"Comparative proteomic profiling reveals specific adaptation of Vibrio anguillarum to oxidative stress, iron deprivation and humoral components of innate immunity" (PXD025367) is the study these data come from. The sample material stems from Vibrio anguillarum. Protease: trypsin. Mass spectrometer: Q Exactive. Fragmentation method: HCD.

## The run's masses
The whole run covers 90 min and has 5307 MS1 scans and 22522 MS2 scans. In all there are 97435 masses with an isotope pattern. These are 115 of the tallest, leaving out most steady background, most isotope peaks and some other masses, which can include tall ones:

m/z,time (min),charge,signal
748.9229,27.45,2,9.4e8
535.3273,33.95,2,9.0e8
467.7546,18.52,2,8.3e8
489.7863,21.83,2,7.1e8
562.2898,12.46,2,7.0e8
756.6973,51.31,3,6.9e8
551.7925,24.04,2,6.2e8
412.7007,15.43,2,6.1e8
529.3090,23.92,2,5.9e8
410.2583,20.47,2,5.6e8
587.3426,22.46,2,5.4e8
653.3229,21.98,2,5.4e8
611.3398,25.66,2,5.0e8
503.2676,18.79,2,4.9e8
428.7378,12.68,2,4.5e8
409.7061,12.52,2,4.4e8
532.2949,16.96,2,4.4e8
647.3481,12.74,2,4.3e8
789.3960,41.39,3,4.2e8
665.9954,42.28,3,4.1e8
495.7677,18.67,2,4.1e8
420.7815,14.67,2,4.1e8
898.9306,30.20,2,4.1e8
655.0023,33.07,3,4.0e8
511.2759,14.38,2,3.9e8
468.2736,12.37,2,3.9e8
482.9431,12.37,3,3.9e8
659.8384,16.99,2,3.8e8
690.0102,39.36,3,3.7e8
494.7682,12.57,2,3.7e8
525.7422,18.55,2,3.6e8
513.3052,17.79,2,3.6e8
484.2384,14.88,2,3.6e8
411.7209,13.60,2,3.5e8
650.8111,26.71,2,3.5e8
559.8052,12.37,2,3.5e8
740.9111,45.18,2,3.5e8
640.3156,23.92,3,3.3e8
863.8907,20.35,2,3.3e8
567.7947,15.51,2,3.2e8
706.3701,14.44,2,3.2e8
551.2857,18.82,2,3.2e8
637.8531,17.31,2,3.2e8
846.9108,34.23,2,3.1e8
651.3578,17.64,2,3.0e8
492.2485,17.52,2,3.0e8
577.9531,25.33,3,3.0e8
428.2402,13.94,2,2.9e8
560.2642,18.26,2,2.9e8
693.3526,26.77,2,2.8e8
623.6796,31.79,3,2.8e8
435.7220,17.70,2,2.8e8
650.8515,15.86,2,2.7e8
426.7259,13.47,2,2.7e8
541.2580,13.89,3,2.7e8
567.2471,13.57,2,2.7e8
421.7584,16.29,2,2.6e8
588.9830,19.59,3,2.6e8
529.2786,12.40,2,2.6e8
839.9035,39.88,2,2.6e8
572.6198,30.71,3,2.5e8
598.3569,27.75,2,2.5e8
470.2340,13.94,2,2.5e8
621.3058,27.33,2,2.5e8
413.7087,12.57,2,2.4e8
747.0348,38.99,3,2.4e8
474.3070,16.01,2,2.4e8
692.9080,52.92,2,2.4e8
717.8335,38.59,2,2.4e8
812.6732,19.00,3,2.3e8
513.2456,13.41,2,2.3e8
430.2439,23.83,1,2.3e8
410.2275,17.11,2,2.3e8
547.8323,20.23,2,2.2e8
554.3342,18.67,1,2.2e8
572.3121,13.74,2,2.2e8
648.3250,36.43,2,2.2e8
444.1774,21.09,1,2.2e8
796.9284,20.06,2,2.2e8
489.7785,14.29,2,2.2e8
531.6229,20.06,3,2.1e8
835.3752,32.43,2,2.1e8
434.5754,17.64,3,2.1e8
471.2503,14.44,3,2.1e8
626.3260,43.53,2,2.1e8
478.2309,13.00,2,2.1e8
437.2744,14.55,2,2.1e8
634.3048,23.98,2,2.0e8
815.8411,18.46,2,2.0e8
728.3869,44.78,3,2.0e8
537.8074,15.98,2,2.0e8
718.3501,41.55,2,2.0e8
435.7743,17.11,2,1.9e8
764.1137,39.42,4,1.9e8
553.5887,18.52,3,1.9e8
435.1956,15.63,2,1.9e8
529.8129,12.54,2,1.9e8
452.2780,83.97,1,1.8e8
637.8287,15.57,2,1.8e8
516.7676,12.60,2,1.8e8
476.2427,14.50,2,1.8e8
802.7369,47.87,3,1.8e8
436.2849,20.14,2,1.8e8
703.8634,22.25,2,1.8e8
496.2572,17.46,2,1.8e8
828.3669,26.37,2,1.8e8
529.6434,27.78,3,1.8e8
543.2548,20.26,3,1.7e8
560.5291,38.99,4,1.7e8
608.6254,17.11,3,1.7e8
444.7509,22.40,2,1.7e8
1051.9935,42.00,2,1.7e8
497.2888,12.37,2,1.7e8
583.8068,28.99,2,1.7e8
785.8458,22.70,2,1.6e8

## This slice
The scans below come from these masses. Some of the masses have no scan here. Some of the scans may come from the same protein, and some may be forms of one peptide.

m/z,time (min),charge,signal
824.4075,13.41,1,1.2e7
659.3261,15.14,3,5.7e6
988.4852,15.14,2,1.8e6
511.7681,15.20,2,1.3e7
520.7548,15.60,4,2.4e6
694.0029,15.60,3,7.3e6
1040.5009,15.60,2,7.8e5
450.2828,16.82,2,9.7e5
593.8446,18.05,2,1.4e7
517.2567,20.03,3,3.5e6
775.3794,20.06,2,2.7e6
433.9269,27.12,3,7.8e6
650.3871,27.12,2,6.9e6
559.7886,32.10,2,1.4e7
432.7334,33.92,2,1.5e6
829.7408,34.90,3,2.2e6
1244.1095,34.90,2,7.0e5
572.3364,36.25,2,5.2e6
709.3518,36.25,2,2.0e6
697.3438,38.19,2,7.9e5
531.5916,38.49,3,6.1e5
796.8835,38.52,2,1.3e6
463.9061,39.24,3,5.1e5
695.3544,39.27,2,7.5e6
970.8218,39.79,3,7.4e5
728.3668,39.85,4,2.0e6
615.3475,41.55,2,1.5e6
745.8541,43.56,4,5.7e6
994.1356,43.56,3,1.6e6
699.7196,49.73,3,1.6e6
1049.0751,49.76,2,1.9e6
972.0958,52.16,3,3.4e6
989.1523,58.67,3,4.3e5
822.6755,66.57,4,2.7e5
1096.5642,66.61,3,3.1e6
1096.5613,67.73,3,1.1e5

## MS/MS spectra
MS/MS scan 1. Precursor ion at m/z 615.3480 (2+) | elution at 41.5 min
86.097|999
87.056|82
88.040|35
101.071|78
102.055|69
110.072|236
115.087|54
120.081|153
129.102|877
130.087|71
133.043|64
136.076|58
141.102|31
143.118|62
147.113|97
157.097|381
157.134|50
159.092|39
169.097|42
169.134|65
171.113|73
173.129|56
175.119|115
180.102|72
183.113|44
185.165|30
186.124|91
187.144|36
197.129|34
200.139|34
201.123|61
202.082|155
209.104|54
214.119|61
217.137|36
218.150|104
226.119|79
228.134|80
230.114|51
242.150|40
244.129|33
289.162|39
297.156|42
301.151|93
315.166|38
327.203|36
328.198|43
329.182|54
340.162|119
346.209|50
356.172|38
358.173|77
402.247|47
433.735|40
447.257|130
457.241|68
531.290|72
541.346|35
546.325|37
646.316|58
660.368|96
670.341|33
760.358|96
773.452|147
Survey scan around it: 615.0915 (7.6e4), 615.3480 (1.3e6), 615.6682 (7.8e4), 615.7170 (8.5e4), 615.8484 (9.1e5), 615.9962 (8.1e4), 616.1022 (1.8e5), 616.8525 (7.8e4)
Assigned peaks: 147.113 is y1, 218.150 is y2, 346.209 is y3, 447.257 is y4, 546.325 is y5, 660.368 is y6, 773.452 is y7, 157.097 is b1, 244.129 is b2, 358.173 is b3, 457.241 is b4, 130.087 is y1-NH3, 200.139 is y2-H2O, 201.123 is y2-NH3, 328.198 is y3-H2O, 329.182 is y3-NH3, 226.119 is b2-H2O, 340.162 is b3-H2O, 129.102 is a1, 186.124 is int. NV-CO, 202.082 is int. SN, 214.119 is int. NV, 228.134 is int. LN, 230.114 is int. TQ, 297.156 is int. NVT-H2O, 301.151 is int. SNV, 315.166 is int. NVT, 327.203 is int. NVL, 86.097 is immonium L/I, 87.056 is immonium N, 101.071 is immonium Q
Candidate peptides: {"(carb)-ISNVLNVTQAK": "very likely"}
From: Aminopeptidase N (EAY07_11180, A0AAW4AYD5)

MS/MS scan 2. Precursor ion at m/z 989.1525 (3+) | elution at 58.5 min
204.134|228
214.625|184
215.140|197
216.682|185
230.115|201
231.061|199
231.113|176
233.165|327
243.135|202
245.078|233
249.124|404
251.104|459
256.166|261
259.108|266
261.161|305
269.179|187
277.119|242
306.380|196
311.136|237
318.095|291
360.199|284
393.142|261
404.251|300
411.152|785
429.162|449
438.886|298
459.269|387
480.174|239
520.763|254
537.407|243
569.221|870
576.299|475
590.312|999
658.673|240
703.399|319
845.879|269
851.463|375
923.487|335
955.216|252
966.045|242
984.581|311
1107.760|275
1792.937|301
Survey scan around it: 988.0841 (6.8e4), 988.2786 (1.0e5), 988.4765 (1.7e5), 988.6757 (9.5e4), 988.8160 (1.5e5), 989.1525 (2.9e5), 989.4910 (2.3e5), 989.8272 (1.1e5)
Assigned peaks: 360.199 is y3, 459.269 is y4, 590.312 is y5, 703.399 is y6, 277.119 is b2, 259.108 is b2-H2O, 249.124 is a2, 318.095 is int. SDD
Candidate peptides: {"EFSAPVKLEYDYSDDELIFLMVNAR at M+1": "toss-up"}
From: Aminopeptidase N (EAY07_11180, A0AAW4AYD5), if the peptide is right

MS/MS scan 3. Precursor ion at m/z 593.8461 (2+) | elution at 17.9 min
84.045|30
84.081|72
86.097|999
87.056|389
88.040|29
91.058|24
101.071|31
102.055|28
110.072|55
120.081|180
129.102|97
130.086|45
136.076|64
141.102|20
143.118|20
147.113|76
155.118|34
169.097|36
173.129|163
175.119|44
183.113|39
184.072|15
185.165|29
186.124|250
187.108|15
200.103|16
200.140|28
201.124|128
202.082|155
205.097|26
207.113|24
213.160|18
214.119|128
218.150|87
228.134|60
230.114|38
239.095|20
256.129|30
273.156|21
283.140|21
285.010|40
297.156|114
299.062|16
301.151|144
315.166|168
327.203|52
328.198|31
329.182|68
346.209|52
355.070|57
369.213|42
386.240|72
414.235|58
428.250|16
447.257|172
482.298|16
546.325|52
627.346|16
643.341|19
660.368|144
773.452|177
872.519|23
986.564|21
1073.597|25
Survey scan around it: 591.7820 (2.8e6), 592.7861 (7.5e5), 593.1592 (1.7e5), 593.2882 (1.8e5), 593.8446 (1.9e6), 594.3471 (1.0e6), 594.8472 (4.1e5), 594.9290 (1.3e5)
Relative to scan 1, this peptide measures about 43.00 Da lighter. The peaks in common include scan 1's y1, y2, y3, y4, y5, y6 and y7. Moved by the same mass: that scan's b2 to 201.124, b3 to 315.166, b4 to 414.235.
Assigned peaks: 147.113 is y1, 218.150 is y2, 346.209 is y3, 447.257 is y4, 546.325 is y5, 660.368 is y6, 773.452 is y7, 872.519 is y8, 986.564 is y9, 1073.597 is y10, 201.124 is b2, 315.166 is b3, 414.235 is b4, 129.102 is y1-H2O, 130.086 is y1-NH3, 200.140 is y2-H2O, 328.198 is y3-H2O, 329.182 is y3-NH3, 643.341 is y6-NH3, 428.250 is y8-NH3(2+), 183.113 is b2-H2O, 297.156 is b3-H2O, 173.129 is a2, 386.240 is a4, 184.072 is int. SN-H2O, 185.165 is int. VL-CO, 186.124 is int. NV-CO, 200.103 is int. QA, 202.082 is int. SN, 213.160 is int. VL, 214.119 is int. NV, 228.134 is int. LN, 230.114 is int. TQ, 283.140 is int. SNV-H2O, 301.151 is int. SNV, 327.203 is int. NVL, 84.045 is immonium Q-NH3, 84.081 is immonium K-NH3, 86.097 is immonium L/I, 87.056 is immonium N, 101.071 is immonium Q
Candidate peptides: {"ISNVLNVTQAK": "near certain"}
From: Aminopeptidase N (EAY07_11180, A0AAW4AYD5)

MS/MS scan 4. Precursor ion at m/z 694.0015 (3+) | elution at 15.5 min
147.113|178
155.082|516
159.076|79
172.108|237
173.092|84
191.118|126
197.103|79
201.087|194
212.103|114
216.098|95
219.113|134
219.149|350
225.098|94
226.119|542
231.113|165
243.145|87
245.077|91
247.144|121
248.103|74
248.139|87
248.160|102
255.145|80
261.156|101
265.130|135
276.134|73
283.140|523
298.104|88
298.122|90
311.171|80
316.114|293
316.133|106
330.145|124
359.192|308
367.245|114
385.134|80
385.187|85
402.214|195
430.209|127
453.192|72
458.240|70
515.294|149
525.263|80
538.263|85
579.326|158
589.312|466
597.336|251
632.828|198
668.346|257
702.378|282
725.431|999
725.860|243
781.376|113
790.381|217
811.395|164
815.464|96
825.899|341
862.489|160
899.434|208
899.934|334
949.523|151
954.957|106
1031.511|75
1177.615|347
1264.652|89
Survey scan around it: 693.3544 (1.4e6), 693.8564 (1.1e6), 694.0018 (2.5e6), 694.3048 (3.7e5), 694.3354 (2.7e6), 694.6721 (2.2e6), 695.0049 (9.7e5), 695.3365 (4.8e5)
Assigned peaks: 147.113 is y1, 359.192 is y3, 515.294 is y4, 725.431 is y6, 862.489 is y7, 949.523 is y8, 1177.615 is y10, 589.312 is y10(2+), 1264.652 is y11, 632.828 is y11(2+), 668.346 is y12(2+), 725.860 is y13(2+), 790.381 is y14(2+), 825.899 is y15(2+), 899.434 is y16(2+), 155.082 is b2, 283.140 is b3, 430.209 is b4, 781.376 is y14-H2O(2+), 954.957 is y17-NH3(2+), 265.130 is b3-H2O, 255.145 is a3, 402.214 is a4, 159.076 is int. AS, 173.092 is int. AE-CO, 191.118 is int. FA-CO, 197.103 is int. SH-CO, 201.087 is int. AE, 219.113 is int. FA, 225.098 is int. SH, 226.119 is int. PQ, 245.077 is int. ED, 248.139 is int. QF-CO, 276.134 is int. QF, 298.104 is int. AED-H2O, 298.122 is int. SPM-H2O, 316.114 is int. AED, 316.133 is int. SPM, 367.245 is int. PIR, 453.192 is int. PMSH, 579.326 is int. PIRPD, 899.934 is y16(2+) iso1
Candidate peptides: {"GPQFAEDASPMSHPIRPDK": "near certain"}
From: Aminopeptidase N (EAY07_11180, A0AAW4AYD5)

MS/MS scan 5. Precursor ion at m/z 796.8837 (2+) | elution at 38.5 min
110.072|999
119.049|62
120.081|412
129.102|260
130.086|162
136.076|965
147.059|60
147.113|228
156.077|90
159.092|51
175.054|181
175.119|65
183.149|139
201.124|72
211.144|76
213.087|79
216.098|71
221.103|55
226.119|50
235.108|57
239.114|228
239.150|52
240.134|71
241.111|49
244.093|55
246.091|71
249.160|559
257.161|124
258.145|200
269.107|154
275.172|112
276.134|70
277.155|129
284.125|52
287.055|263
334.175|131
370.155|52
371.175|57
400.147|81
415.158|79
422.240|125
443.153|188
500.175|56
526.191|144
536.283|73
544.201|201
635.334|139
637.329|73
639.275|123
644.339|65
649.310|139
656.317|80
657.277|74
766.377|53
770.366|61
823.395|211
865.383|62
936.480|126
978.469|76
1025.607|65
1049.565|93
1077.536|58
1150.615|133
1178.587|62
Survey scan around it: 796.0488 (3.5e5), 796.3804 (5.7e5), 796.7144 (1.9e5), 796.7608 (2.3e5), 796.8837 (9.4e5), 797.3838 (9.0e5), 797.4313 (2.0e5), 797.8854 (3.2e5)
Assigned peaks: 147.113 is y1, 275.172 is y2, 422.240 is y3, 536.283 is y4, 637.329 is y5, 766.377 is y6, 823.395 is y7, 936.480 is y8, 1049.565 is y9, 1150.615 is y10, 644.339 is y11(2+), 175.054 is b1, 443.153 is b3, 544.201 is b4, 770.366 is b6, 129.102 is y1-H2O, 130.086 is y1-NH3, 257.161 is y2-H2O, 258.145 is y2-NH3, 635.334 is y11-H2O(2+), 526.191 is b4-H2O, 639.275 is b5-H2O, 147.059 is a1, 415.158 is a3, 216.098 is int. TN, 221.103 is int. HT-H2O, 239.114 is int. HT, 241.111 is int. MH-CO, 269.107 is int. MH, 276.134 is int. FQ, 370.155 is int. MHT, 110.072 is immonium H, 120.081 is immonium F
Candidate peptides: {"(carb)-MMHTLLGETNFQK": "very likely"}
From: Aminopeptidase N (EAY07_11180, A0AAW4AYD5)

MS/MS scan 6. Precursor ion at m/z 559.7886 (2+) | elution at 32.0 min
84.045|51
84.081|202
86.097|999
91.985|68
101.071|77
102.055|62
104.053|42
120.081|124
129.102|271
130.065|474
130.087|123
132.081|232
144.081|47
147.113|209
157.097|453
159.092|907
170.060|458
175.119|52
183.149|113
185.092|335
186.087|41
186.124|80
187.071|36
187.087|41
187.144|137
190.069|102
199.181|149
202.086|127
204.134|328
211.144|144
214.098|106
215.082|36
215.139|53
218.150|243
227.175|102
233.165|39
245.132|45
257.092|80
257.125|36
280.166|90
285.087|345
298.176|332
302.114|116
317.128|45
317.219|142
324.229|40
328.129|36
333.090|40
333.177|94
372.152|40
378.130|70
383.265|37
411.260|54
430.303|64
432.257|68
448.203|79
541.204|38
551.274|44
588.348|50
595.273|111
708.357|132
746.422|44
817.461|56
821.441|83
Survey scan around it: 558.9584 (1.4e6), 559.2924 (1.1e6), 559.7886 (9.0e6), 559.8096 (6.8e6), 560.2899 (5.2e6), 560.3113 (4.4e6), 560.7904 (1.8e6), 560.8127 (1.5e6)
Assigned peaks: 147.113 is y1, 204.134 is y2, 317.219 is y3, 430.303 is y4, 746.422 is y7, 817.461 is y8, 302.114 is b2, 129.102 is y1-H2O, 130.087 is y1-NH3, 186.124 is y2-H2O, 541.204 is b5-NH3, 551.274 is p-NH3(2+), 257.125 is int. AGQ, 317.128 is int. GQM, 372.152 is int. DAGQ, 84.045 is immonium Q-NH3, 84.081 is immonium K-NH3, 86.097 is immonium L/I, 101.071 is immonium Q, 104.053 is immonium M, 159.092 is immonium W
Candidate peptides: {"WDAGQMLLGK": "near certain"}
From: Aminopeptidase N (EAY07_11180, A0AAW4AYD5)
Probable second peptide in the scan: SPLIIFDDAK (2+, m/z 559.81): 185.092 is b2, 218.150 is y2, 298.176 is b3, 333.177 is y3, 411.260 is b4, 448.203 is y4, 595.273 is y5, 708.357 is y6, 821.441 is y7

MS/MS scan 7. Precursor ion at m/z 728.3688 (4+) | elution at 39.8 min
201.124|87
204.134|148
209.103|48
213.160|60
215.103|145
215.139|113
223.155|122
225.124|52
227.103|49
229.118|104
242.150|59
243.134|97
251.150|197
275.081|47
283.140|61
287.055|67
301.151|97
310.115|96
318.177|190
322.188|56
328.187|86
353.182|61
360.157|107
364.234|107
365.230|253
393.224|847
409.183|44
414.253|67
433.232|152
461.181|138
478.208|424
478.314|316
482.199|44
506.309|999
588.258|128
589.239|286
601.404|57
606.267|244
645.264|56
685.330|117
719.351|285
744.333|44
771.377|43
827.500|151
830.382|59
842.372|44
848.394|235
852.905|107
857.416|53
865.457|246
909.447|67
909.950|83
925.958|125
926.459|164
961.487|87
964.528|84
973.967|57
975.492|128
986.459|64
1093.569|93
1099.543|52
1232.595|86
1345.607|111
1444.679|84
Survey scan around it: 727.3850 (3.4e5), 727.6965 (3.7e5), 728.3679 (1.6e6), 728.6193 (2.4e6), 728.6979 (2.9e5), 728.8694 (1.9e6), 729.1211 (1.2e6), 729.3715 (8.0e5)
Assigned peaks: 204.134 is y2, 318.177 is y3, 478.208 is y4, 606.267 is y5, 719.351 is y6, 848.394 is y7, 961.487 is y8, 1232.595 is y11, 685.330 is y12(2+), 771.377 is y14(2+), 852.905 is y15(2+), 909.447 is y16(2+), 973.967 is y17(2+), 393.224 is b4, 506.309 is b5, 865.457 is b8, 433.232 is b8(2+), 964.528 is b9, 1093.569 is b10, 925.958 is b17(2+), 975.492 is b18(2+), 301.151 is y3-NH3, 461.181 is y4-NH3, 589.239 is y5-NH3, 830.382 is y7-H2O, 365.230 is a4, 478.314 is a5, 201.124 is int. VE-CO, 209.103 is int. AH, 213.160 is int. VI, 215.103 is int. DV, 215.139 is int. EL-CO, 223.155 is int. LH-CO, 225.124 is int. EL-H2O, 229.118 is int. VE, 242.150 is int. LQ, 243.134 is int. EL, 251.150 is int. LH, 275.081 is int. C(cam)N, 310.115 is int. HGD, 322.188 is int. ALH, 328.187 is int. DVI, 360.157 is int. PFD, 364.234 is int. LHI, 409.183 is int. HGDV, 909.950 is y16(2+) iso1, 926.459 is b17(2+) iso1
Candidate peptides: {"AALHIPFDVELYTAHGDVIELQC(cam)NGK": "near certain"}
From: Aminopeptidase N (EAY07_11180, A0AAW4AYD5)

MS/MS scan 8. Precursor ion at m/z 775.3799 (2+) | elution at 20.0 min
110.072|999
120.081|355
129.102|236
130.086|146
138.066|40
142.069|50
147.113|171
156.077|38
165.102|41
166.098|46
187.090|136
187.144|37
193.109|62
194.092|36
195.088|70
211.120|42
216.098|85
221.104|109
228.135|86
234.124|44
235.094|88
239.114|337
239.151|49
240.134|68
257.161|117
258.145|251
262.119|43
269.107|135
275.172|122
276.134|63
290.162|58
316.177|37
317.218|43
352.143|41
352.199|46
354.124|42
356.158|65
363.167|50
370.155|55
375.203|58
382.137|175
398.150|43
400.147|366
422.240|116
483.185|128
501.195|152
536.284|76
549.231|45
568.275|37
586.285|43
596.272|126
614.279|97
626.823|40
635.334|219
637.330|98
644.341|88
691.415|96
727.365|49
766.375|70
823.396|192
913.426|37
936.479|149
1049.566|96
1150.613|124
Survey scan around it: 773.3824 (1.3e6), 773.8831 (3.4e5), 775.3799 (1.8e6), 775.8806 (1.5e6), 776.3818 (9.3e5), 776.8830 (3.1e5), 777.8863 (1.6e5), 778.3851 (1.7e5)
Relative to scan 5, the neutral mass is about 43.01 Da lighter. Shared peaks include scan 5's y4, y5, y6, y7, y8, y9, y10 and y11(2+). Moved by the same mass: scan 5's b3 to 400.147, b4 to 501.195, b6 to 727.365.
Assigned peaks: 147.113 is y1, 275.172 is y2, 422.240 is y3, 536.284 is y4, 637.330 is y5, 766.375 is y6, 823.396 is y7, 936.479 is y8, 1049.566 is y9, 1150.613 is y10, 644.341 is y11(2+), 400.147 is b3, 501.195 is b4, 614.279 is b5, 727.365 is b6, 913.426 is b8, 129.102 is y1-H2O, 130.086 is y1-NH3, 257.161 is y2-H2O, 258.145 is y2-NH3, 635.334 is y11-H2O(2+), 382.137 is b3-H2O, 483.185 is b4-H2O, 596.272 is b5-H2O, 235.094 is a2, 586.285 is a5, 211.120 is int. HT-CO, 216.098 is int. TN, 221.104 is int. HT-H2O, 234.124 is int. NF-CO, 239.114 is int. HT, 262.119 is int. NF, 269.107 is int. MH, 276.134 is int. FQ, 352.143 is int. MHT-H2O, 352.199 is int. HTL, 363.167 is int. TNF, 370.155 is int. MHT, 110.072 is immonium H, 120.081 is immonium F
Candidate peptides: {"MMHTLLGETNFQK": "near certain"}
From: Aminopeptidase N (EAY07_11180, A0AAW4AYD5)

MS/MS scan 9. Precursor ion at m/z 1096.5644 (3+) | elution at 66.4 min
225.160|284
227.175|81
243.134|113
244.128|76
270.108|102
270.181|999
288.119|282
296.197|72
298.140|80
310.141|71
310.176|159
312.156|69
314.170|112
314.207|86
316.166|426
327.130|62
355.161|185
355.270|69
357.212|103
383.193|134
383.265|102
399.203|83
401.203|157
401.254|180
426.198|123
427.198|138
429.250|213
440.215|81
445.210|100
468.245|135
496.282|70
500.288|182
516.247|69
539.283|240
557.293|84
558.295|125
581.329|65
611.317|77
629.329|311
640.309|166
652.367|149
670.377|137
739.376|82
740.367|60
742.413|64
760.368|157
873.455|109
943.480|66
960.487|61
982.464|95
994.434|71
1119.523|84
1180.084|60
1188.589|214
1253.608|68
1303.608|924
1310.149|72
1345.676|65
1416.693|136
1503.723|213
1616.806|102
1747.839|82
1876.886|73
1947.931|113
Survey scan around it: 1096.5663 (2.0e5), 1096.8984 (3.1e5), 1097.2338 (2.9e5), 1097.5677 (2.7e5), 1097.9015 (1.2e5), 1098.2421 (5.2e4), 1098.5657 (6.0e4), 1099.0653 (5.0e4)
Assigned peaks: 310.176 is y2, 640.309 is y5, 739.376 is y6, 982.464 is y8, 1119.523 is y9, 1303.608 is y11, 1416.693 is y12, 1503.723 is y13, 1616.806 is y14, 1747.839 is y15, 1876.886 is y16, 1947.931 is y17, 1188.589 is y21(2+), 270.181 is b3, 383.265 is b4, 670.377 is b7, 426.198 is y7-NH3(2+), 1180.084 is y21-NH3(2+), 581.329 is b6-H2O, 652.367 is b7-H2O, 355.270 is a4, 227.175 is int. LL, 243.134 is int. LE, 244.128 is int. VSG, 270.108 is int. SEA-H2O, 288.119 is int. SEA, 296.197 is int. LLS-H2O, 298.140 is int. EPA, 314.170 is int. EAL, 314.207 is int. LLS, 316.166 is int. PAF, 401.203 is int. LSEA, 429.250 is int. PAFI, 445.210 is int. EPAF, 500.288 is int. PAFIA, 629.329 is int. PAFIAE
Candidate peptides: {"GVLLSEALEPAFIAEMLSLPSHNEVSGWYK": "near certain"}
From: Aminopeptidase N (EAY07_11180, A0AAW4AYD5)

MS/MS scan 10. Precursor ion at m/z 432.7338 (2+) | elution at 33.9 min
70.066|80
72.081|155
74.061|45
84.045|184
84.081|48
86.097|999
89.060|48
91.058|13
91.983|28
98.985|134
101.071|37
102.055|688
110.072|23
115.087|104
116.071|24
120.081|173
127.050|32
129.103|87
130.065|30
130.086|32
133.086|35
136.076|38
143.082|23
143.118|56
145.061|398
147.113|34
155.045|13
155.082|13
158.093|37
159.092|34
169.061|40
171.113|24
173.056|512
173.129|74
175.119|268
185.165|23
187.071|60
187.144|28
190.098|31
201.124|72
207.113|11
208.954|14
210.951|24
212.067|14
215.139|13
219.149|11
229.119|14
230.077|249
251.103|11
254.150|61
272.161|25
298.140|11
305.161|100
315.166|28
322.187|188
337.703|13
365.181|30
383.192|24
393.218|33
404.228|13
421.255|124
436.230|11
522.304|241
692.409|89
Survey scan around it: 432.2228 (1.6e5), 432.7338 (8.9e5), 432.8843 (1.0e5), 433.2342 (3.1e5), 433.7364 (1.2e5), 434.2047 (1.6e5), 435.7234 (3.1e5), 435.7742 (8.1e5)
Assigned peaks: 175.119 is y1, 322.187 is y2, 421.255 is y3, 522.304 is y4, 692.409 is y6, 173.056 is b1, 230.077 is b2, 158.093 is y1-NH3, 305.161 is y2-NH3, 404.228 is y3-NH3, 337.703 is y6-H2O(2+), 212.067 is b2-H2O, 145.061 is a1, 315.166 is a3, 143.118 is int. GL-CO, 171.113 is int. GL, 173.129 is int. TV-CO, 187.144 is int. LT-CO, 201.124 is int. TV, 215.139 is int. LT, 254.150 is int. GLT-H2O, 272.161 is int. GLT, 72.081 is immonium V, 74.061 is immonium T, 84.045 is immonium E-H2O, 86.097 is immonium L/I, 102.055 is immonium E, 120.081 is immonium F
Candidate peptides: {"(carb)-EGLTVFR": "very likely"}
From: Aminopeptidase N (EAY07_11180, A0AAW4AYD5)

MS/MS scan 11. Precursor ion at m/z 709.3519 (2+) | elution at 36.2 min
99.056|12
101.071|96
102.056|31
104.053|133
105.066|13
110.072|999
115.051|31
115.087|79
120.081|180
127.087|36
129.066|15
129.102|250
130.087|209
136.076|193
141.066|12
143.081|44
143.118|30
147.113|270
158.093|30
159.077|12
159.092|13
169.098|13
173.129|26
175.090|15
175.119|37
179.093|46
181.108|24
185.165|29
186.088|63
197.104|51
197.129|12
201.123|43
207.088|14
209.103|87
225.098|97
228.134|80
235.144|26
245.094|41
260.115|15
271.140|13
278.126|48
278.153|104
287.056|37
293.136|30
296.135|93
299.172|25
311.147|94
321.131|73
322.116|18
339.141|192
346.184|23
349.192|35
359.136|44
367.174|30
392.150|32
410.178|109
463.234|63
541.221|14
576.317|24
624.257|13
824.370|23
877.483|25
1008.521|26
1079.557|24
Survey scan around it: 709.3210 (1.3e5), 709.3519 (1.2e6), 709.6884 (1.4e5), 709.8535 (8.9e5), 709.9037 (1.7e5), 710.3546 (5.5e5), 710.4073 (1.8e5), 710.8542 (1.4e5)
Assigned peaks: 147.113 is y1, 278.153 is y2, 349.192 is y3, 463.234 is y4, 576.317 is y5, 877.483 is y8, 1008.521 is y9, 1079.557 is y10, 115.051 is b1, 339.141 is b3, 410.178 is b4, 541.221 is b5, 129.102 is y1-H2O, 130.087 is y1-NH3, 321.131 is b3-H2O, 624.257 is b6-H2O, 824.370 is b8-H2O, 311.147 is a3, 158.093 is int. NA-CO, 173.129 is int. SL-CO, 181.108 is int. HA-CO, 186.088 is int. NA, 197.104 is int. SH-CO, 201.123 is int. SL, 207.088 is int. SH-H2O, 209.103 is int. HA, 225.098 is int. SH, 228.134 is int. IN, 278.126 is int. SHA-H2O, 296.135 is int. SHA, 299.172 is int. INA, 104.053 is immonium M, 110.072 is immonium H
Candidate peptides: {"(carb)-ASHAMTSLINAMK": "likely"}
From: Aminopeptidase N (EAY07_11180, A0AAW4AYD5), if the peptide is right

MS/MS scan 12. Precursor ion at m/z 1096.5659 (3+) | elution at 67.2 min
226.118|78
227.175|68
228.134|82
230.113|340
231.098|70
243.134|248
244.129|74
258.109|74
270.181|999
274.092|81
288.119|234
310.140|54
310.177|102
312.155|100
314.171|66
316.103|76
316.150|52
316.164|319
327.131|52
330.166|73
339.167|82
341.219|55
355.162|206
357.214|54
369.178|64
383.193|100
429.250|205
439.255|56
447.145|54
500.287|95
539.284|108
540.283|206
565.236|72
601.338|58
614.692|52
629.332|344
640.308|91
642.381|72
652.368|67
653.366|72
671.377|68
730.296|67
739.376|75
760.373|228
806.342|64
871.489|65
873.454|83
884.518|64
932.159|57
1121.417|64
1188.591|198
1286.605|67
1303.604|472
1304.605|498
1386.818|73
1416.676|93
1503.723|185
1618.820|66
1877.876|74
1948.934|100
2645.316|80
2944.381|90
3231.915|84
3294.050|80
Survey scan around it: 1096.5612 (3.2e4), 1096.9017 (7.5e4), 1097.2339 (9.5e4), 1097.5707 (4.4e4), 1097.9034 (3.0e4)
The same precursor as scan 9. Recurring here: that scan's b3, y2, y5, y6, y11, y13 and y21(2+).
Assigned peaks: 310.177 is y2, 640.308 is y5, 739.376 is y6, 1303.604 is y11, 1503.723 is y13, 1188.591 is y21(2+), 270.181 is b3, 652.368 is b7-H2O, 226.118 is int. VSG-H2O, 244.129 is int. VSG, 288.119 is int. SEA, 312.155 is int. LSE-H2O, 314.171 is int. EAL, 316.150 is int. EVS, 316.164 is int. PAF, 330.166 is int. LSE, 429.250 is int. PAFI, 500.287 is int. PAFIA, 565.236 is int. PSHNE, 629.332 is int. PAFIAE, 1304.605 is y11 iso1
Candidate peptides: {"GVLLSEALEPAFIAEMLSLPSHNEVSGWYK": "very likely"}
From: Aminopeptidase N (EAY07_11180, A0AAW4AYD5)

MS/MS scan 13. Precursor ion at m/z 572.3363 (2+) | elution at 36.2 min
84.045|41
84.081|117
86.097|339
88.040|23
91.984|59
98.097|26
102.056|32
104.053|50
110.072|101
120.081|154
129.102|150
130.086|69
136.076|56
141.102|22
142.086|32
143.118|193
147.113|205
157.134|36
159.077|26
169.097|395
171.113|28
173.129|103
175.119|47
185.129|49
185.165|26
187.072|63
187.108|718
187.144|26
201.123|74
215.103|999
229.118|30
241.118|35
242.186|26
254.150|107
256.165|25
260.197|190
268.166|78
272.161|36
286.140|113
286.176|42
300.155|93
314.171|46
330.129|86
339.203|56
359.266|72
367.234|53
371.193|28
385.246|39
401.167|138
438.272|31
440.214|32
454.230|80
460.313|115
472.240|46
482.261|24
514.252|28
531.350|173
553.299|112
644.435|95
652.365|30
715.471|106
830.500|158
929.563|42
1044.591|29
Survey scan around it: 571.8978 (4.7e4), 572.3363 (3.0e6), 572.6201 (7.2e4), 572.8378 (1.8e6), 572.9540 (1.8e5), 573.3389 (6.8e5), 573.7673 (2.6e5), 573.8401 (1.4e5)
Assigned peaks: 147.113 is y1, 260.197 is y2, 359.266 is y3, 460.313 is y4, 531.350 is y5, 644.435 is y6, 715.471 is y7, 830.500 is y8, 929.563 is y9, 1044.591 is y10, 215.103 is b2, 314.171 is b3, 129.102 is y1-H2O, 130.086 is y1-NH3, 242.186 is y2-H2O, 187.108 is a2, 286.176 is a3, 157.134 is int. AI-CO, 159.077 is int. DA-CO, 173.129 is int. TV-CO, 185.129 is int. AI, 187.072 is int. DA, 201.123 is int. TV, 254.150 is int. ATV-H2O, 256.165 is int. AIA, 272.161 is int. ATV, 286.140 is int. VDA, 300.155 is int. DAI, 330.129 is int. DVD, 371.193 is int. DAIA, 385.246 is int. IATV, 401.167 is int. DVDA, 84.081 is immonium K-NH3, 86.097 is immonium L/I, 88.040 is immonium D
Candidate peptides: {"VDVDAIATVLK": "near certain"}
From: Aminopeptidase N (EAY07_11180, A0AAW4AYD5)

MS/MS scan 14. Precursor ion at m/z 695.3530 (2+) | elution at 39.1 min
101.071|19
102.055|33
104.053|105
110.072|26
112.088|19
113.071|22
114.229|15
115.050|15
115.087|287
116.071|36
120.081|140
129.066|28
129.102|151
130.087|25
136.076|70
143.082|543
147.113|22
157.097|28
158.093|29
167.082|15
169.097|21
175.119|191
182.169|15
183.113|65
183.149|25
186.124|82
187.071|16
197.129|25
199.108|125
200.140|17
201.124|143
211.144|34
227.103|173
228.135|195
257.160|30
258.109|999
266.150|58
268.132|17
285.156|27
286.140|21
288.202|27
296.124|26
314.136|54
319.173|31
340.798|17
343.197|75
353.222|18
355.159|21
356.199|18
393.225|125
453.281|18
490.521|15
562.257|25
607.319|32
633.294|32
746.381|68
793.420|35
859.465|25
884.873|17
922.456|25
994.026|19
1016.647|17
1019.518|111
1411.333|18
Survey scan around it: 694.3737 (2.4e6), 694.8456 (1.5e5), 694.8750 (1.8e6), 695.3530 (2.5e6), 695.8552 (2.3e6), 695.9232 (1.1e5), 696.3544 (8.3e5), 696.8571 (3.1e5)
Assigned peaks: 175.119 is y1, 393.225 is y3, 607.319 is y5, 793.420 is y7, 922.456 is y8, 1019.518 is y9, 143.082 is b2, 258.109 is b3, 158.093 is y1-NH3, 115.087 is a2, 183.149 is int. LP-CO, 187.071 is int. AD, 199.108 is int. PE-CO, 211.144 is int. LP, 227.103 is int. PE, 286.140 is int. VDA, 296.124 is int. PES-H2O, 314.136 is int. PES, 102.055 is immonium E, 112.088 is immonium R-NH3, 120.081 is immonium F
Candidate peptides: {"AADLPESVVDAFR": "near certain"}
From: Aminopeptidase N (EAY07_11180, A0AAW4AYD5)
Probable second peptide in the scan: AGVLGMILAGGEGSR (2+, m/z 694.37): 129.066 is b2, 228.135 is b3, 319.173 is y3, 562.257 is y6, 633.294 is y7, 746.381 is y8, 859.465 is y9

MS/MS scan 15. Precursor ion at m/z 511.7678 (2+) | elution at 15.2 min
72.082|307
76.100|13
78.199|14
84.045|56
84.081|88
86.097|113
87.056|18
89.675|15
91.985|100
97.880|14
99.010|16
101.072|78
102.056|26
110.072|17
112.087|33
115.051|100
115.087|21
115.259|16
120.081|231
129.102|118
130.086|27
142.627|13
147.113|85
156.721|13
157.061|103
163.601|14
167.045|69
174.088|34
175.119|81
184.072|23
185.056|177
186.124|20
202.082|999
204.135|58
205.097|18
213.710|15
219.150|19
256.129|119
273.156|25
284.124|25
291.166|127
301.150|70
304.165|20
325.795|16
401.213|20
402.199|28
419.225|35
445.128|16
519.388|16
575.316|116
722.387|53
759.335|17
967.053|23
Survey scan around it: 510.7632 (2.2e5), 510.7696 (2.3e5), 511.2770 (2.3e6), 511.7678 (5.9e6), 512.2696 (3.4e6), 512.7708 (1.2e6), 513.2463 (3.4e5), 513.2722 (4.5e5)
Assigned peaks: 147.113 is y1, 204.135 is y2, 291.166 is y3, 419.225 is y4, 575.316 is y6, 722.387 is y7, 202.082 is b2, 301.150 is b3, 129.102 is y1-H2O, 130.086 is y1-NH3, 186.124 is y2-H2O, 401.213 is y4-H2O, 402.199 is y4-NH3, 184.072 is b2-H2O, 185.056 is b2-NH3, 284.124 is b3-NH3, 174.088 is a2, 273.156 is a3, 205.097 is int. FG, 304.165 is int. VFG, 72.082 is immonium V, 84.045 is immonium Q-NH3, 84.081 is immonium K-NH3, 87.056 is immonium N, 101.072 is immonium Q, 120.081 is immonium F
Candidate peptides: {"SNVFGVQSGK": "near certain"}
From: Aminopeptidase N (EAY07_11180, A0AAW4AYD5)

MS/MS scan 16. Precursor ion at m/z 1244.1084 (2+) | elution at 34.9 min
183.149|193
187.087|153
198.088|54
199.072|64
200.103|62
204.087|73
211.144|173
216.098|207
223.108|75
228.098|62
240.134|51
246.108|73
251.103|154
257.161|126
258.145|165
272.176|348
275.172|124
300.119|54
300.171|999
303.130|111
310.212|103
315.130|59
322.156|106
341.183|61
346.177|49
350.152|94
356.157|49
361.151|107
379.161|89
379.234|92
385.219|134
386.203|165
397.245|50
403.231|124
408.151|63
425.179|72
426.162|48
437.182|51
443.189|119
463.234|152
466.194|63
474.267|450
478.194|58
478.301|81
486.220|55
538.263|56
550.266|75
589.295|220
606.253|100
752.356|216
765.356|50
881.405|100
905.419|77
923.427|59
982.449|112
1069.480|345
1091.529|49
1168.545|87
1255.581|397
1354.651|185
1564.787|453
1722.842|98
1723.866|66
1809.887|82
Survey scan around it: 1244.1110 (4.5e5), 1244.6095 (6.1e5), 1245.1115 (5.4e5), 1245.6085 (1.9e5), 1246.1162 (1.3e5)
Assigned peaks: 275.172 is y2, 403.231 is y3, 474.267 is y4, 589.295 is y5, 752.356 is y6, 881.405 is y7, 982.449 is y8, 1069.480 is y9, 1168.545 is y10, 1255.581 is y11, 1354.651 is y12, 1564.787 is y14, 1722.842 is y16, 1809.887 is y17, 300.171 is b2, 463.234 is b3, 550.266 is b4, 765.356 is b6, 923.427 is b8, 257.161 is y2-H2O, 258.145 is y2-NH3, 385.219 is y3-H2O, 386.203 is y3-NH3, 905.419 is b8-H2O, 272.176 is a2, 183.149 is int. PI-CO, 198.088 is int. SQ-H2O, 200.103 is int. AQ, 211.144 is int. PI, 216.098 is int. SQ, 223.108 is int. YS-CO, 228.098 is int. SGT-H2O, 246.108 is int. SGT, 251.103 is int. YS, 303.130 is int. SQS, 310.212 is int. PIV, 315.130 is int. DAQ, 322.156 is int. WY-CO, 350.152 is int. WY, 361.151 is int. YSQ-H2O, 379.161 is int. YSQ, 397.245 is int. PIVS, 437.182 is int. WYS, 443.189 is int. DAQQ, 466.194 is int. YSQS, 478.194 is int. YDAQ
Candidate peptides: {"LWYSQSGTPIVSVSTEYDAQQK": "near certain"}
From: Aminopeptidase N (EAY07_11180, A0AAW4AYD5)

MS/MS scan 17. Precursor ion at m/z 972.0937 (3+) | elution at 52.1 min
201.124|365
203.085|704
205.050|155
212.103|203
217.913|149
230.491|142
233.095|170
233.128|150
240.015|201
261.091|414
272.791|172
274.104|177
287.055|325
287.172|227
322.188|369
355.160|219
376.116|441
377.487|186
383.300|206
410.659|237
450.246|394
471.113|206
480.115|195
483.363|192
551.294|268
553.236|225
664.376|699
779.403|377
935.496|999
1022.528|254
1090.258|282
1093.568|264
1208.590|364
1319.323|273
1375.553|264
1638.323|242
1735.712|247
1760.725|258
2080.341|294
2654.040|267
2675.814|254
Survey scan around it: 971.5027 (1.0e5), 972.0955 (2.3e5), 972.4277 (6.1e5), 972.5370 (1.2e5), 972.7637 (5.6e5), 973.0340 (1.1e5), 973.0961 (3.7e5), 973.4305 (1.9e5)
Assigned peaks: 322.188 is y2, 450.246 is y3, 551.294 is y4, 664.376 is y5, 779.403 is y6, 935.496 is y8, 1022.528 is y9, 1093.568 is y10, 1208.590 is y11, 553.236 is b6, 1375.553 is b13, 274.104 is int. DGT, 376.116 is int. MED
Candidate peptides: {"HDGTAATC(cam)EDFVAAMEDASGVDLTQFR": "very likely"}
From: Aminopeptidase N (EAY07_11180, A0AAW4AYD5)

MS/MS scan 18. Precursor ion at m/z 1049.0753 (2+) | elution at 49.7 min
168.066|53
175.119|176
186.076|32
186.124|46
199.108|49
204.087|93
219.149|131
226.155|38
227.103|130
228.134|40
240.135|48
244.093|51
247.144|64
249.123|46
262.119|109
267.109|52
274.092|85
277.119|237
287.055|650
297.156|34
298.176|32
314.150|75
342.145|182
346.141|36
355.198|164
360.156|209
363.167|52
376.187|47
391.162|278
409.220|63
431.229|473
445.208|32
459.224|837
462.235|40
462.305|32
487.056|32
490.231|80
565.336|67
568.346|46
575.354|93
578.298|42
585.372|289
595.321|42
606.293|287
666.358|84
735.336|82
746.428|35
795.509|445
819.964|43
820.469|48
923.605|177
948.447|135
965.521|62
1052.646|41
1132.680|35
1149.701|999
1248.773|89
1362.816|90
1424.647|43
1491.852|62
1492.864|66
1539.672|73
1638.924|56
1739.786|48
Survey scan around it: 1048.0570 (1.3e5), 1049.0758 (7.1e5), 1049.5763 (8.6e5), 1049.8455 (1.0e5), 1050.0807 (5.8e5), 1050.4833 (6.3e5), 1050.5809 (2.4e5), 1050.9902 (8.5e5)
Assigned peaks: 175.119 is y1, 585.372 is y5, 795.509 is y7, 923.605 is y8, 1052.646 is y9, 1149.701 is y10, 575.354 is y10(2+), 1248.773 is y11, 1362.816 is y12, 1491.852 is y13, 746.428 is y13(2+), 1638.924 is y14, 819.964 is y14(2+), 360.156 is b3, 459.224 is b4, 606.293 is b5, 735.336 is b6, 948.447 is b8, 568.346 is y5-NH3, 1132.680 is y10-NH3, 342.145 is b3-H2O, 431.229 is a4, 578.298 is a5, 199.108 is int. PE-CO, 219.149 is int. FV-CO, 226.155 is int. KP, 227.103 is int. PE, 244.093 is int. EN, 247.144 is int. FV, 249.123 is int. TF, 277.119 is int. FE, 298.176 is int. IPS, 355.198 is int. PEK, 376.187 is int. VFE, 391.162 is int. FEN, 490.231 is int. VFEN, 565.336 is int. PEKPI, 820.469 is y14(2+) iso1, 1492.864 is y13 iso1
Candidate peptides: {"(pyro)-QTFVFENVPEKPIPSLLR": "near certain"}
From: Aminopeptidase N (EAY07_11180, A0AAW4AYD5)

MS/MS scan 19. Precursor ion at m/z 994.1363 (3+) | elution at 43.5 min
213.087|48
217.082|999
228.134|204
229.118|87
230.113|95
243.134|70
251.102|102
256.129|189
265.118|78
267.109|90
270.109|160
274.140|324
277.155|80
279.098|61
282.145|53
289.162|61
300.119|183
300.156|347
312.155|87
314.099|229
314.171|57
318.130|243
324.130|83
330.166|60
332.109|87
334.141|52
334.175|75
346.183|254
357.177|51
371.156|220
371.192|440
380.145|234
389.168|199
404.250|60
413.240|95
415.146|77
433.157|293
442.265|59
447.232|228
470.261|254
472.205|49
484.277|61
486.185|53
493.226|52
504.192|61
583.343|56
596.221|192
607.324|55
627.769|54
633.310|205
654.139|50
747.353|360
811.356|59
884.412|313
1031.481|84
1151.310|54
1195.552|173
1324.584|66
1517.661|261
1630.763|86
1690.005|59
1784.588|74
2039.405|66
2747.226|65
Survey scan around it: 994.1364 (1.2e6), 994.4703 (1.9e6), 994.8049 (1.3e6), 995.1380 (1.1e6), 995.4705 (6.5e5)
Assigned peaks: 289.162 is y2, 346.183 is y3, 447.232 is y4, 633.310 is y5, 747.353 is y6, 884.412 is y7, 1031.481 is y8, 1517.661 is y12, 1630.763 is y13, 274.140 is b3, 389.168 is b4, 256.129 is b3-H2O, 371.156 is b4-H2O, 472.205 is b5-H2O, 282.145 is int. GIE-H2O, 300.119 is int. TDT-H2O, 300.156 is int. GIE, 314.099 is int. DTD-H2O, 314.171 is int. IEA, 318.130 is int. TDT, 324.130 is int. GHE, 332.109 is int. DTD, 334.175 is int. YLG, 371.192 is int. GIEA, 380.145 is int. TDY, 413.240 is int. LGIE, 433.157 is int. TDTD, 493.226 is int. TDYL
Candidate peptides: {"TATDTDYLGIEAVIGHEYFHNWTGNR": "very likely"}
From: Aminopeptidase N (EAY07_11180, A0AAW4AYD5)

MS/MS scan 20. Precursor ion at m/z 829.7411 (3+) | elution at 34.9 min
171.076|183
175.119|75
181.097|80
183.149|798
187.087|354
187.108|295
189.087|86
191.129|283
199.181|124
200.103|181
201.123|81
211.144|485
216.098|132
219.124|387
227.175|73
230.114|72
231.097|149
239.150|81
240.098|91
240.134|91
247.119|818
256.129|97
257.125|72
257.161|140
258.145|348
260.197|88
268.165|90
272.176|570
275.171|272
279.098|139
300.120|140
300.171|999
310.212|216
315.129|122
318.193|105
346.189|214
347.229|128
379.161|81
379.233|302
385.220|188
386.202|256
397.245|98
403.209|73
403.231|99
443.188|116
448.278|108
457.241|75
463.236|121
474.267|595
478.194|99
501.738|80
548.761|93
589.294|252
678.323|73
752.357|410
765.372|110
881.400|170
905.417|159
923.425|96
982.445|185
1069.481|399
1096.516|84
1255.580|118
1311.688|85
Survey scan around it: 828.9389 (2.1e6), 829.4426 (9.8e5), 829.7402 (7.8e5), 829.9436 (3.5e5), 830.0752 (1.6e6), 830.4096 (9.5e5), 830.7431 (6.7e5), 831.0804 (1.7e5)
The same neutral mass as scan 16, in a different charge state and at about the same time. The peaks in common include that scan's y3, y4, y5, y6, y7, y8, y9 and y11.
Assigned peaks: 275.171 is y2, 403.231 is y3, 474.267 is y4, 589.294 is y5, 752.357 is y6, 881.400 is y7, 982.445 is y8, 1069.481 is y9, 1255.580 is y11, 300.171 is b2, 463.236 is b3, 678.323 is b5, 923.425 is b8, 257.161 is y2-H2O, 258.145 is y2-NH3, 385.220 is y3-H2O, 386.202 is y3-NH3, 457.241 is y4-NH3, 905.417 is b8-H2O, 272.176 is a2, 256.129 is int. GTP, 310.212 is int. PIV, 315.129 is int. DAQ, 379.161 is int. YSQ, 397.245 is int. PIVS, 443.188 is int. DAQQ, 478.194 is int. YDAQ
Candidate peptides: {"LWYSQSGTPIVSVSTEYDAQQK": "near certain"}
From: Aminopeptidase N (EAY07_11180, A0AAW4AYD5)

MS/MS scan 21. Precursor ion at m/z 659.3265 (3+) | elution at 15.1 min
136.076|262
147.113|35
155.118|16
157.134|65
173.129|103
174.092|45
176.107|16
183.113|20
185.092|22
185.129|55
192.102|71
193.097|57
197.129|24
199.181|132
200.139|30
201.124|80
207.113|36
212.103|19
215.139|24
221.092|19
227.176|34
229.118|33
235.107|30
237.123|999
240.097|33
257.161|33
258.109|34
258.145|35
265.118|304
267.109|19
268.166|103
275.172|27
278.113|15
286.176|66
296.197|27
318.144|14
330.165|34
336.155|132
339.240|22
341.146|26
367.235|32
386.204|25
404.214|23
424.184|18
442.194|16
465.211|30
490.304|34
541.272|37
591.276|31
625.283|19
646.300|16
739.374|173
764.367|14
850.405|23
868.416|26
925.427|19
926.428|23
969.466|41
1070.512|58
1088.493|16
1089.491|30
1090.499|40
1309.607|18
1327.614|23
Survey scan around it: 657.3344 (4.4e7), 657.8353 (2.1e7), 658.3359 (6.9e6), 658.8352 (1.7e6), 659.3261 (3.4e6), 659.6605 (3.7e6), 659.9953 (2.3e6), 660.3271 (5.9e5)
Assigned peaks: 147.113 is y1, 275.172 is y2, 404.214 is y3, 541.272 is y4, 739.374 is y6, 868.416 is y7, 969.466 is y8, 1070.512 is y9, 1327.614 is y11, 764.367 is y13(2+), 265.118 is b2, 336.155 is b3, 257.161 is y2-H2O, 258.145 is y2-NH3, 386.204 is y3-H2O, 850.405 is y7-H2O, 591.276 is y10-NH3(2+), 1309.607 is y11-H2O, 318.144 is b3-H2O, 237.123 is a2, 157.134 is int. AL-CO, 173.129 is int. TV-CO, 183.113 is int. TV-H2O, 185.129 is int. AL, 197.129 is int. LT-H2O, 201.124 is int. TV, 207.113 is int. YA-CO, 215.139 is int. LT, 229.118 is int. VE, 235.107 is int. YA, 240.097 is int. EQ-H2O, 258.109 is int. EQ, 267.109 is int. HE, 268.166 is int. ALT-H2O, 286.176 is int. ALT, 330.165 is int. TVE, 465.211 is int. EPTH, 136.076 is immonium Y
Candidate peptides: {"TYALTVEQTTEPTHEQK": "near certain"}
From: Aminopeptidase N (EAY07_11180, A0AAW4AYD5)

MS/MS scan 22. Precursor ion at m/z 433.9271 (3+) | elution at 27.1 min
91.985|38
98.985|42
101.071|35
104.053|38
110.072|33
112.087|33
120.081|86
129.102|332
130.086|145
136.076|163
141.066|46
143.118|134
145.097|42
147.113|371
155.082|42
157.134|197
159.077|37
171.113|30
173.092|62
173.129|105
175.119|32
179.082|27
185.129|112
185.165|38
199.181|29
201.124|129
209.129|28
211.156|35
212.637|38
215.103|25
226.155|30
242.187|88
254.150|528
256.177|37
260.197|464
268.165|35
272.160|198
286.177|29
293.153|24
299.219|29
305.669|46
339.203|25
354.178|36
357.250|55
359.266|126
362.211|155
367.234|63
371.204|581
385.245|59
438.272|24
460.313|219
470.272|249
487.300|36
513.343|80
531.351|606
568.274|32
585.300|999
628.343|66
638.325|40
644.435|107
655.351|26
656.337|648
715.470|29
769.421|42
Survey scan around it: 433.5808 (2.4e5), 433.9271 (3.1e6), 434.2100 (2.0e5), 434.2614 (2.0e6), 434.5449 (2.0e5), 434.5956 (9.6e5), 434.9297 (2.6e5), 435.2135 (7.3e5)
Compared with scan 13, the neutral mass is about 156.10 Da heavier. The peaks in common include that scan's y1, y2, y3, y4, y5, y6 and y7. Moved by the same mass: scan 13's b2 to 371.204 (b3 here), b3 to 470.272 (b4 here).
Assigned peaks: 147.113 is y1, 260.197 is y2, 359.266 is y3, 460.313 is y4, 531.351 is y5, 644.435 is y6, 715.470 is y7, 256.177 is b2, 371.204 is b3, 470.272 is b4, 585.300 is b5, 293.153 is b5(2+), 656.337 is b6, 769.421 is b7, 129.102 is y1-H2O, 130.086 is y1-NH3, 242.187 is y2-H2O, 513.343 is y5-H2O, 354.178 is b3-NH3, 568.274 is b5-NH3, 638.325 is b6-H2O, 628.343 is a6, 145.097 is int. AT-CO, 155.082 is int. AT-H2O, 157.134 is int. AI-CO, 173.092 is int. AT, 173.129 is int. TV-CO, 185.129 is int. AI, 201.124 is int. TV, 215.103 is int. VD, 254.150 is int. ATV-H2O, 268.165 is int. IAT-H2O, 272.160 is int. ATV, 286.177 is int. IAT, 385.245 is int. IATV, 112.087 is immonium R-NH3
Candidate peptides: {"RVDVDAIATVLK": "near certain"}
From: Aminopeptidase N (EAY07_11180, A0AAW4AYD5)

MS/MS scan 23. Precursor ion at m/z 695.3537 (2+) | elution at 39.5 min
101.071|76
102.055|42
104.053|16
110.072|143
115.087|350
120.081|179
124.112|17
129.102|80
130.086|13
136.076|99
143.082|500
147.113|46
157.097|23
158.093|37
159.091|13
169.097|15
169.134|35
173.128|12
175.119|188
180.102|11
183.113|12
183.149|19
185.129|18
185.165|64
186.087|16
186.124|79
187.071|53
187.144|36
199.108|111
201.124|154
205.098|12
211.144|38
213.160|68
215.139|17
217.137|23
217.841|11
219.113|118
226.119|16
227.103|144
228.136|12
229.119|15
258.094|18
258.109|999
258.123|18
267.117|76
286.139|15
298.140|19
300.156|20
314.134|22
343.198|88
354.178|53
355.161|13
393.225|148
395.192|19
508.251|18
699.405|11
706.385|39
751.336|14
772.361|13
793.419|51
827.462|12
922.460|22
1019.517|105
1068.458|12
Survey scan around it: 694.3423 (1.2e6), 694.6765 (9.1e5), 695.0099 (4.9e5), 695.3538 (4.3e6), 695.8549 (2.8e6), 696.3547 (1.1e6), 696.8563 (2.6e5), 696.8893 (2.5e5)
The same precursor as scan 14 and at about the same time. Recurring here: that scan's b2, b3, y1, y3, y7, y8 and y9.
Assigned peaks: 175.119 is y1, 393.225 is y3, 508.251 is y4, 706.385 is y6, 793.419 is y7, 922.460 is y8, 1019.517 is y9, 143.082 is b2, 258.109 is b3, 158.093 is y1-NH3, 115.087 is a2, 183.149 is int. LP-CO, 187.071 is int. AD, 199.108 is int. PE-CO, 201.124 is int. DL-CO, 211.144 is int. LP, 219.113 is int. AF, 227.103 is int. PE, 229.119 is int. DL, 286.139 is int. VDA, 300.156 is int. ADL, 314.134 is int. PES, 102.055 is immonium E, 120.081 is immonium F
Candidate peptides: {"AADLPESVVDAFR": "near certain"}
From: Aminopeptidase N (EAY07_11180, A0AAW4AYD5)

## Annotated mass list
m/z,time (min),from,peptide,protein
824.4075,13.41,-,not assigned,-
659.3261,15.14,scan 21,TYALTVEQTTEPTHEQK,Aminopeptidase N (A0AAW4AYD5)
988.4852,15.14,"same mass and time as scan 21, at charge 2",TYALTVEQTTEPTHEQK,Aminopeptidase N (A0AAW4AYD5)
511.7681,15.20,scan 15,SNVFGVQSGK,Aminopeptidase N (A0AAW4AYD5)
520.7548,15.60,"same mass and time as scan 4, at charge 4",GPQFAEDASPMSHPIRPDK,Aminopeptidase N (A0AAW4AYD5)
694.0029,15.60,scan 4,GPQFAEDASPMSHPIRPDK,Aminopeptidase N (A0AAW4AYD5)
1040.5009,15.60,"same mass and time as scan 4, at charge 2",GPQFAEDASPMSHPIRPDK,Aminopeptidase N (A0AAW4AYD5)
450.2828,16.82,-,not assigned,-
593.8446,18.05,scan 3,ISNVLNVTQAK,Aminopeptidase N (A0AAW4AYD5)
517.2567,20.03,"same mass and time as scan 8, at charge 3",MMHTLLGETNFQK,Aminopeptidase N (A0AAW4AYD5)
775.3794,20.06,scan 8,MMHTLLGETNFQK,Aminopeptidase N (A0AAW4AYD5)
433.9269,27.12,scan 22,RVDVDAIATVLK,Aminopeptidase N (A0AAW4AYD5)
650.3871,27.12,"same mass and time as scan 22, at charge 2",RVDVDAIATVLK,Aminopeptidase N (A0AAW4AYD5)
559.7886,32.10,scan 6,WDAGQMLLGK,Aminopeptidase N (A0AAW4AYD5)
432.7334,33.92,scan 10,(carb)-EGLTVFR,Aminopeptidase N (A0AAW4AYD5)
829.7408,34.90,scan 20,LWYSQSGTPIVSVSTEYDAQQK,Aminopeptidase N (A0AAW4AYD5)
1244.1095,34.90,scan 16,LWYSQSGTPIVSVSTEYDAQQK,Aminopeptidase N (A0AAW4AYD5)
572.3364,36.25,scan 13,VDVDAIATVLK,Aminopeptidase N (A0AAW4AYD5)
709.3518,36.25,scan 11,(carb)-ASHAMTSLINAMK (uncertain),"Aminopeptidase N (A0AAW4AYD5), if the peptide is right"
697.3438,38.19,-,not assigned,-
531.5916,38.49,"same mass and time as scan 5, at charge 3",(carb)-MMHTLLGETNFQK,Aminopeptidase N (A0AAW4AYD5)
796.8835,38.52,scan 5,(carb)-MMHTLLGETNFQK,Aminopeptidase N (A0AAW4AYD5)
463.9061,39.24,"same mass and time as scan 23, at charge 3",AADLPESVVDAFR,Aminopeptidase N (A0AAW4AYD5)
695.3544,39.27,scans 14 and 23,AADLPESVVDAFR,Aminopeptidase N (A0AAW4AYD5)
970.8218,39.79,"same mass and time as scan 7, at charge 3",AALHIPFDVELYTAHGDVIELQC(cam)NGK,Aminopeptidase N (A0AAW4AYD5)
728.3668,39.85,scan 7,AALHIPFDVELYTAHGDVIELQC(cam)NGK,Aminopeptidase N (A0AAW4AYD5)
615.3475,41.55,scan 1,(carb)-ISNVLNVTQAK,Aminopeptidase N (A0AAW4AYD5)
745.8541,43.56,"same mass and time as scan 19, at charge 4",TATDTDYLGIEAVIGHEYFHNWTGNR,Aminopeptidase N (A0AAW4AYD5)
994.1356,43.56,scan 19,TATDTDYLGIEAVIGHEYFHNWTGNR,Aminopeptidase N (A0AAW4AYD5)
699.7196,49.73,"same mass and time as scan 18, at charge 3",(pyro)-QTFVFENVPEKPIPSLLR,Aminopeptidase N (A0AAW4AYD5)
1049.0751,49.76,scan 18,(pyro)-QTFVFENVPEKPIPSLLR,Aminopeptidase N (A0AAW4AYD5)
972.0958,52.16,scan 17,HDGTAATC(cam)EDFVAAMEDASGVDLTQFR,Aminopeptidase N (A0AAW4AYD5)
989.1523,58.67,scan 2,EFSAPVKLEYDYSDDELIFLMVNAR at M+1 (uncertain),"Aminopeptidase N (A0AAW4AYD5), if the peptide is right"
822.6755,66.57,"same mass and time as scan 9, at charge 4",GVLLSEALEPAFIAEMLSLPSHNEVSGWYK,Aminopeptidase N (A0AAW4AYD5)
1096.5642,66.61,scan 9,GVLLSEALEPAFIAEMLSLPSHNEVSGWYK,Aminopeptidase N (A0AAW4AYD5)
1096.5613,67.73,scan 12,GVLLSEALEPAFIAEMLSLPSHNEVSGWYK,Aminopeptidase N (A0AAW4AYD5)

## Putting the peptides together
- Scans 1, 3, 4, 5, 6, 7, 8, 9, 10, 12, 13, 14, 15, 16, 17, 18, 19, 20, 21, 22 and 23: 16 peptides of Aminopeptidase N (EAY07_11180, A0AAW4AYD5). These scans cover residues 281-306, 319-325, 349-367, 389-401, 410-475, 478-503, 505-533, 564-573 and 577-641 of its 868 residues. Scans 2 and 11 may belong here too.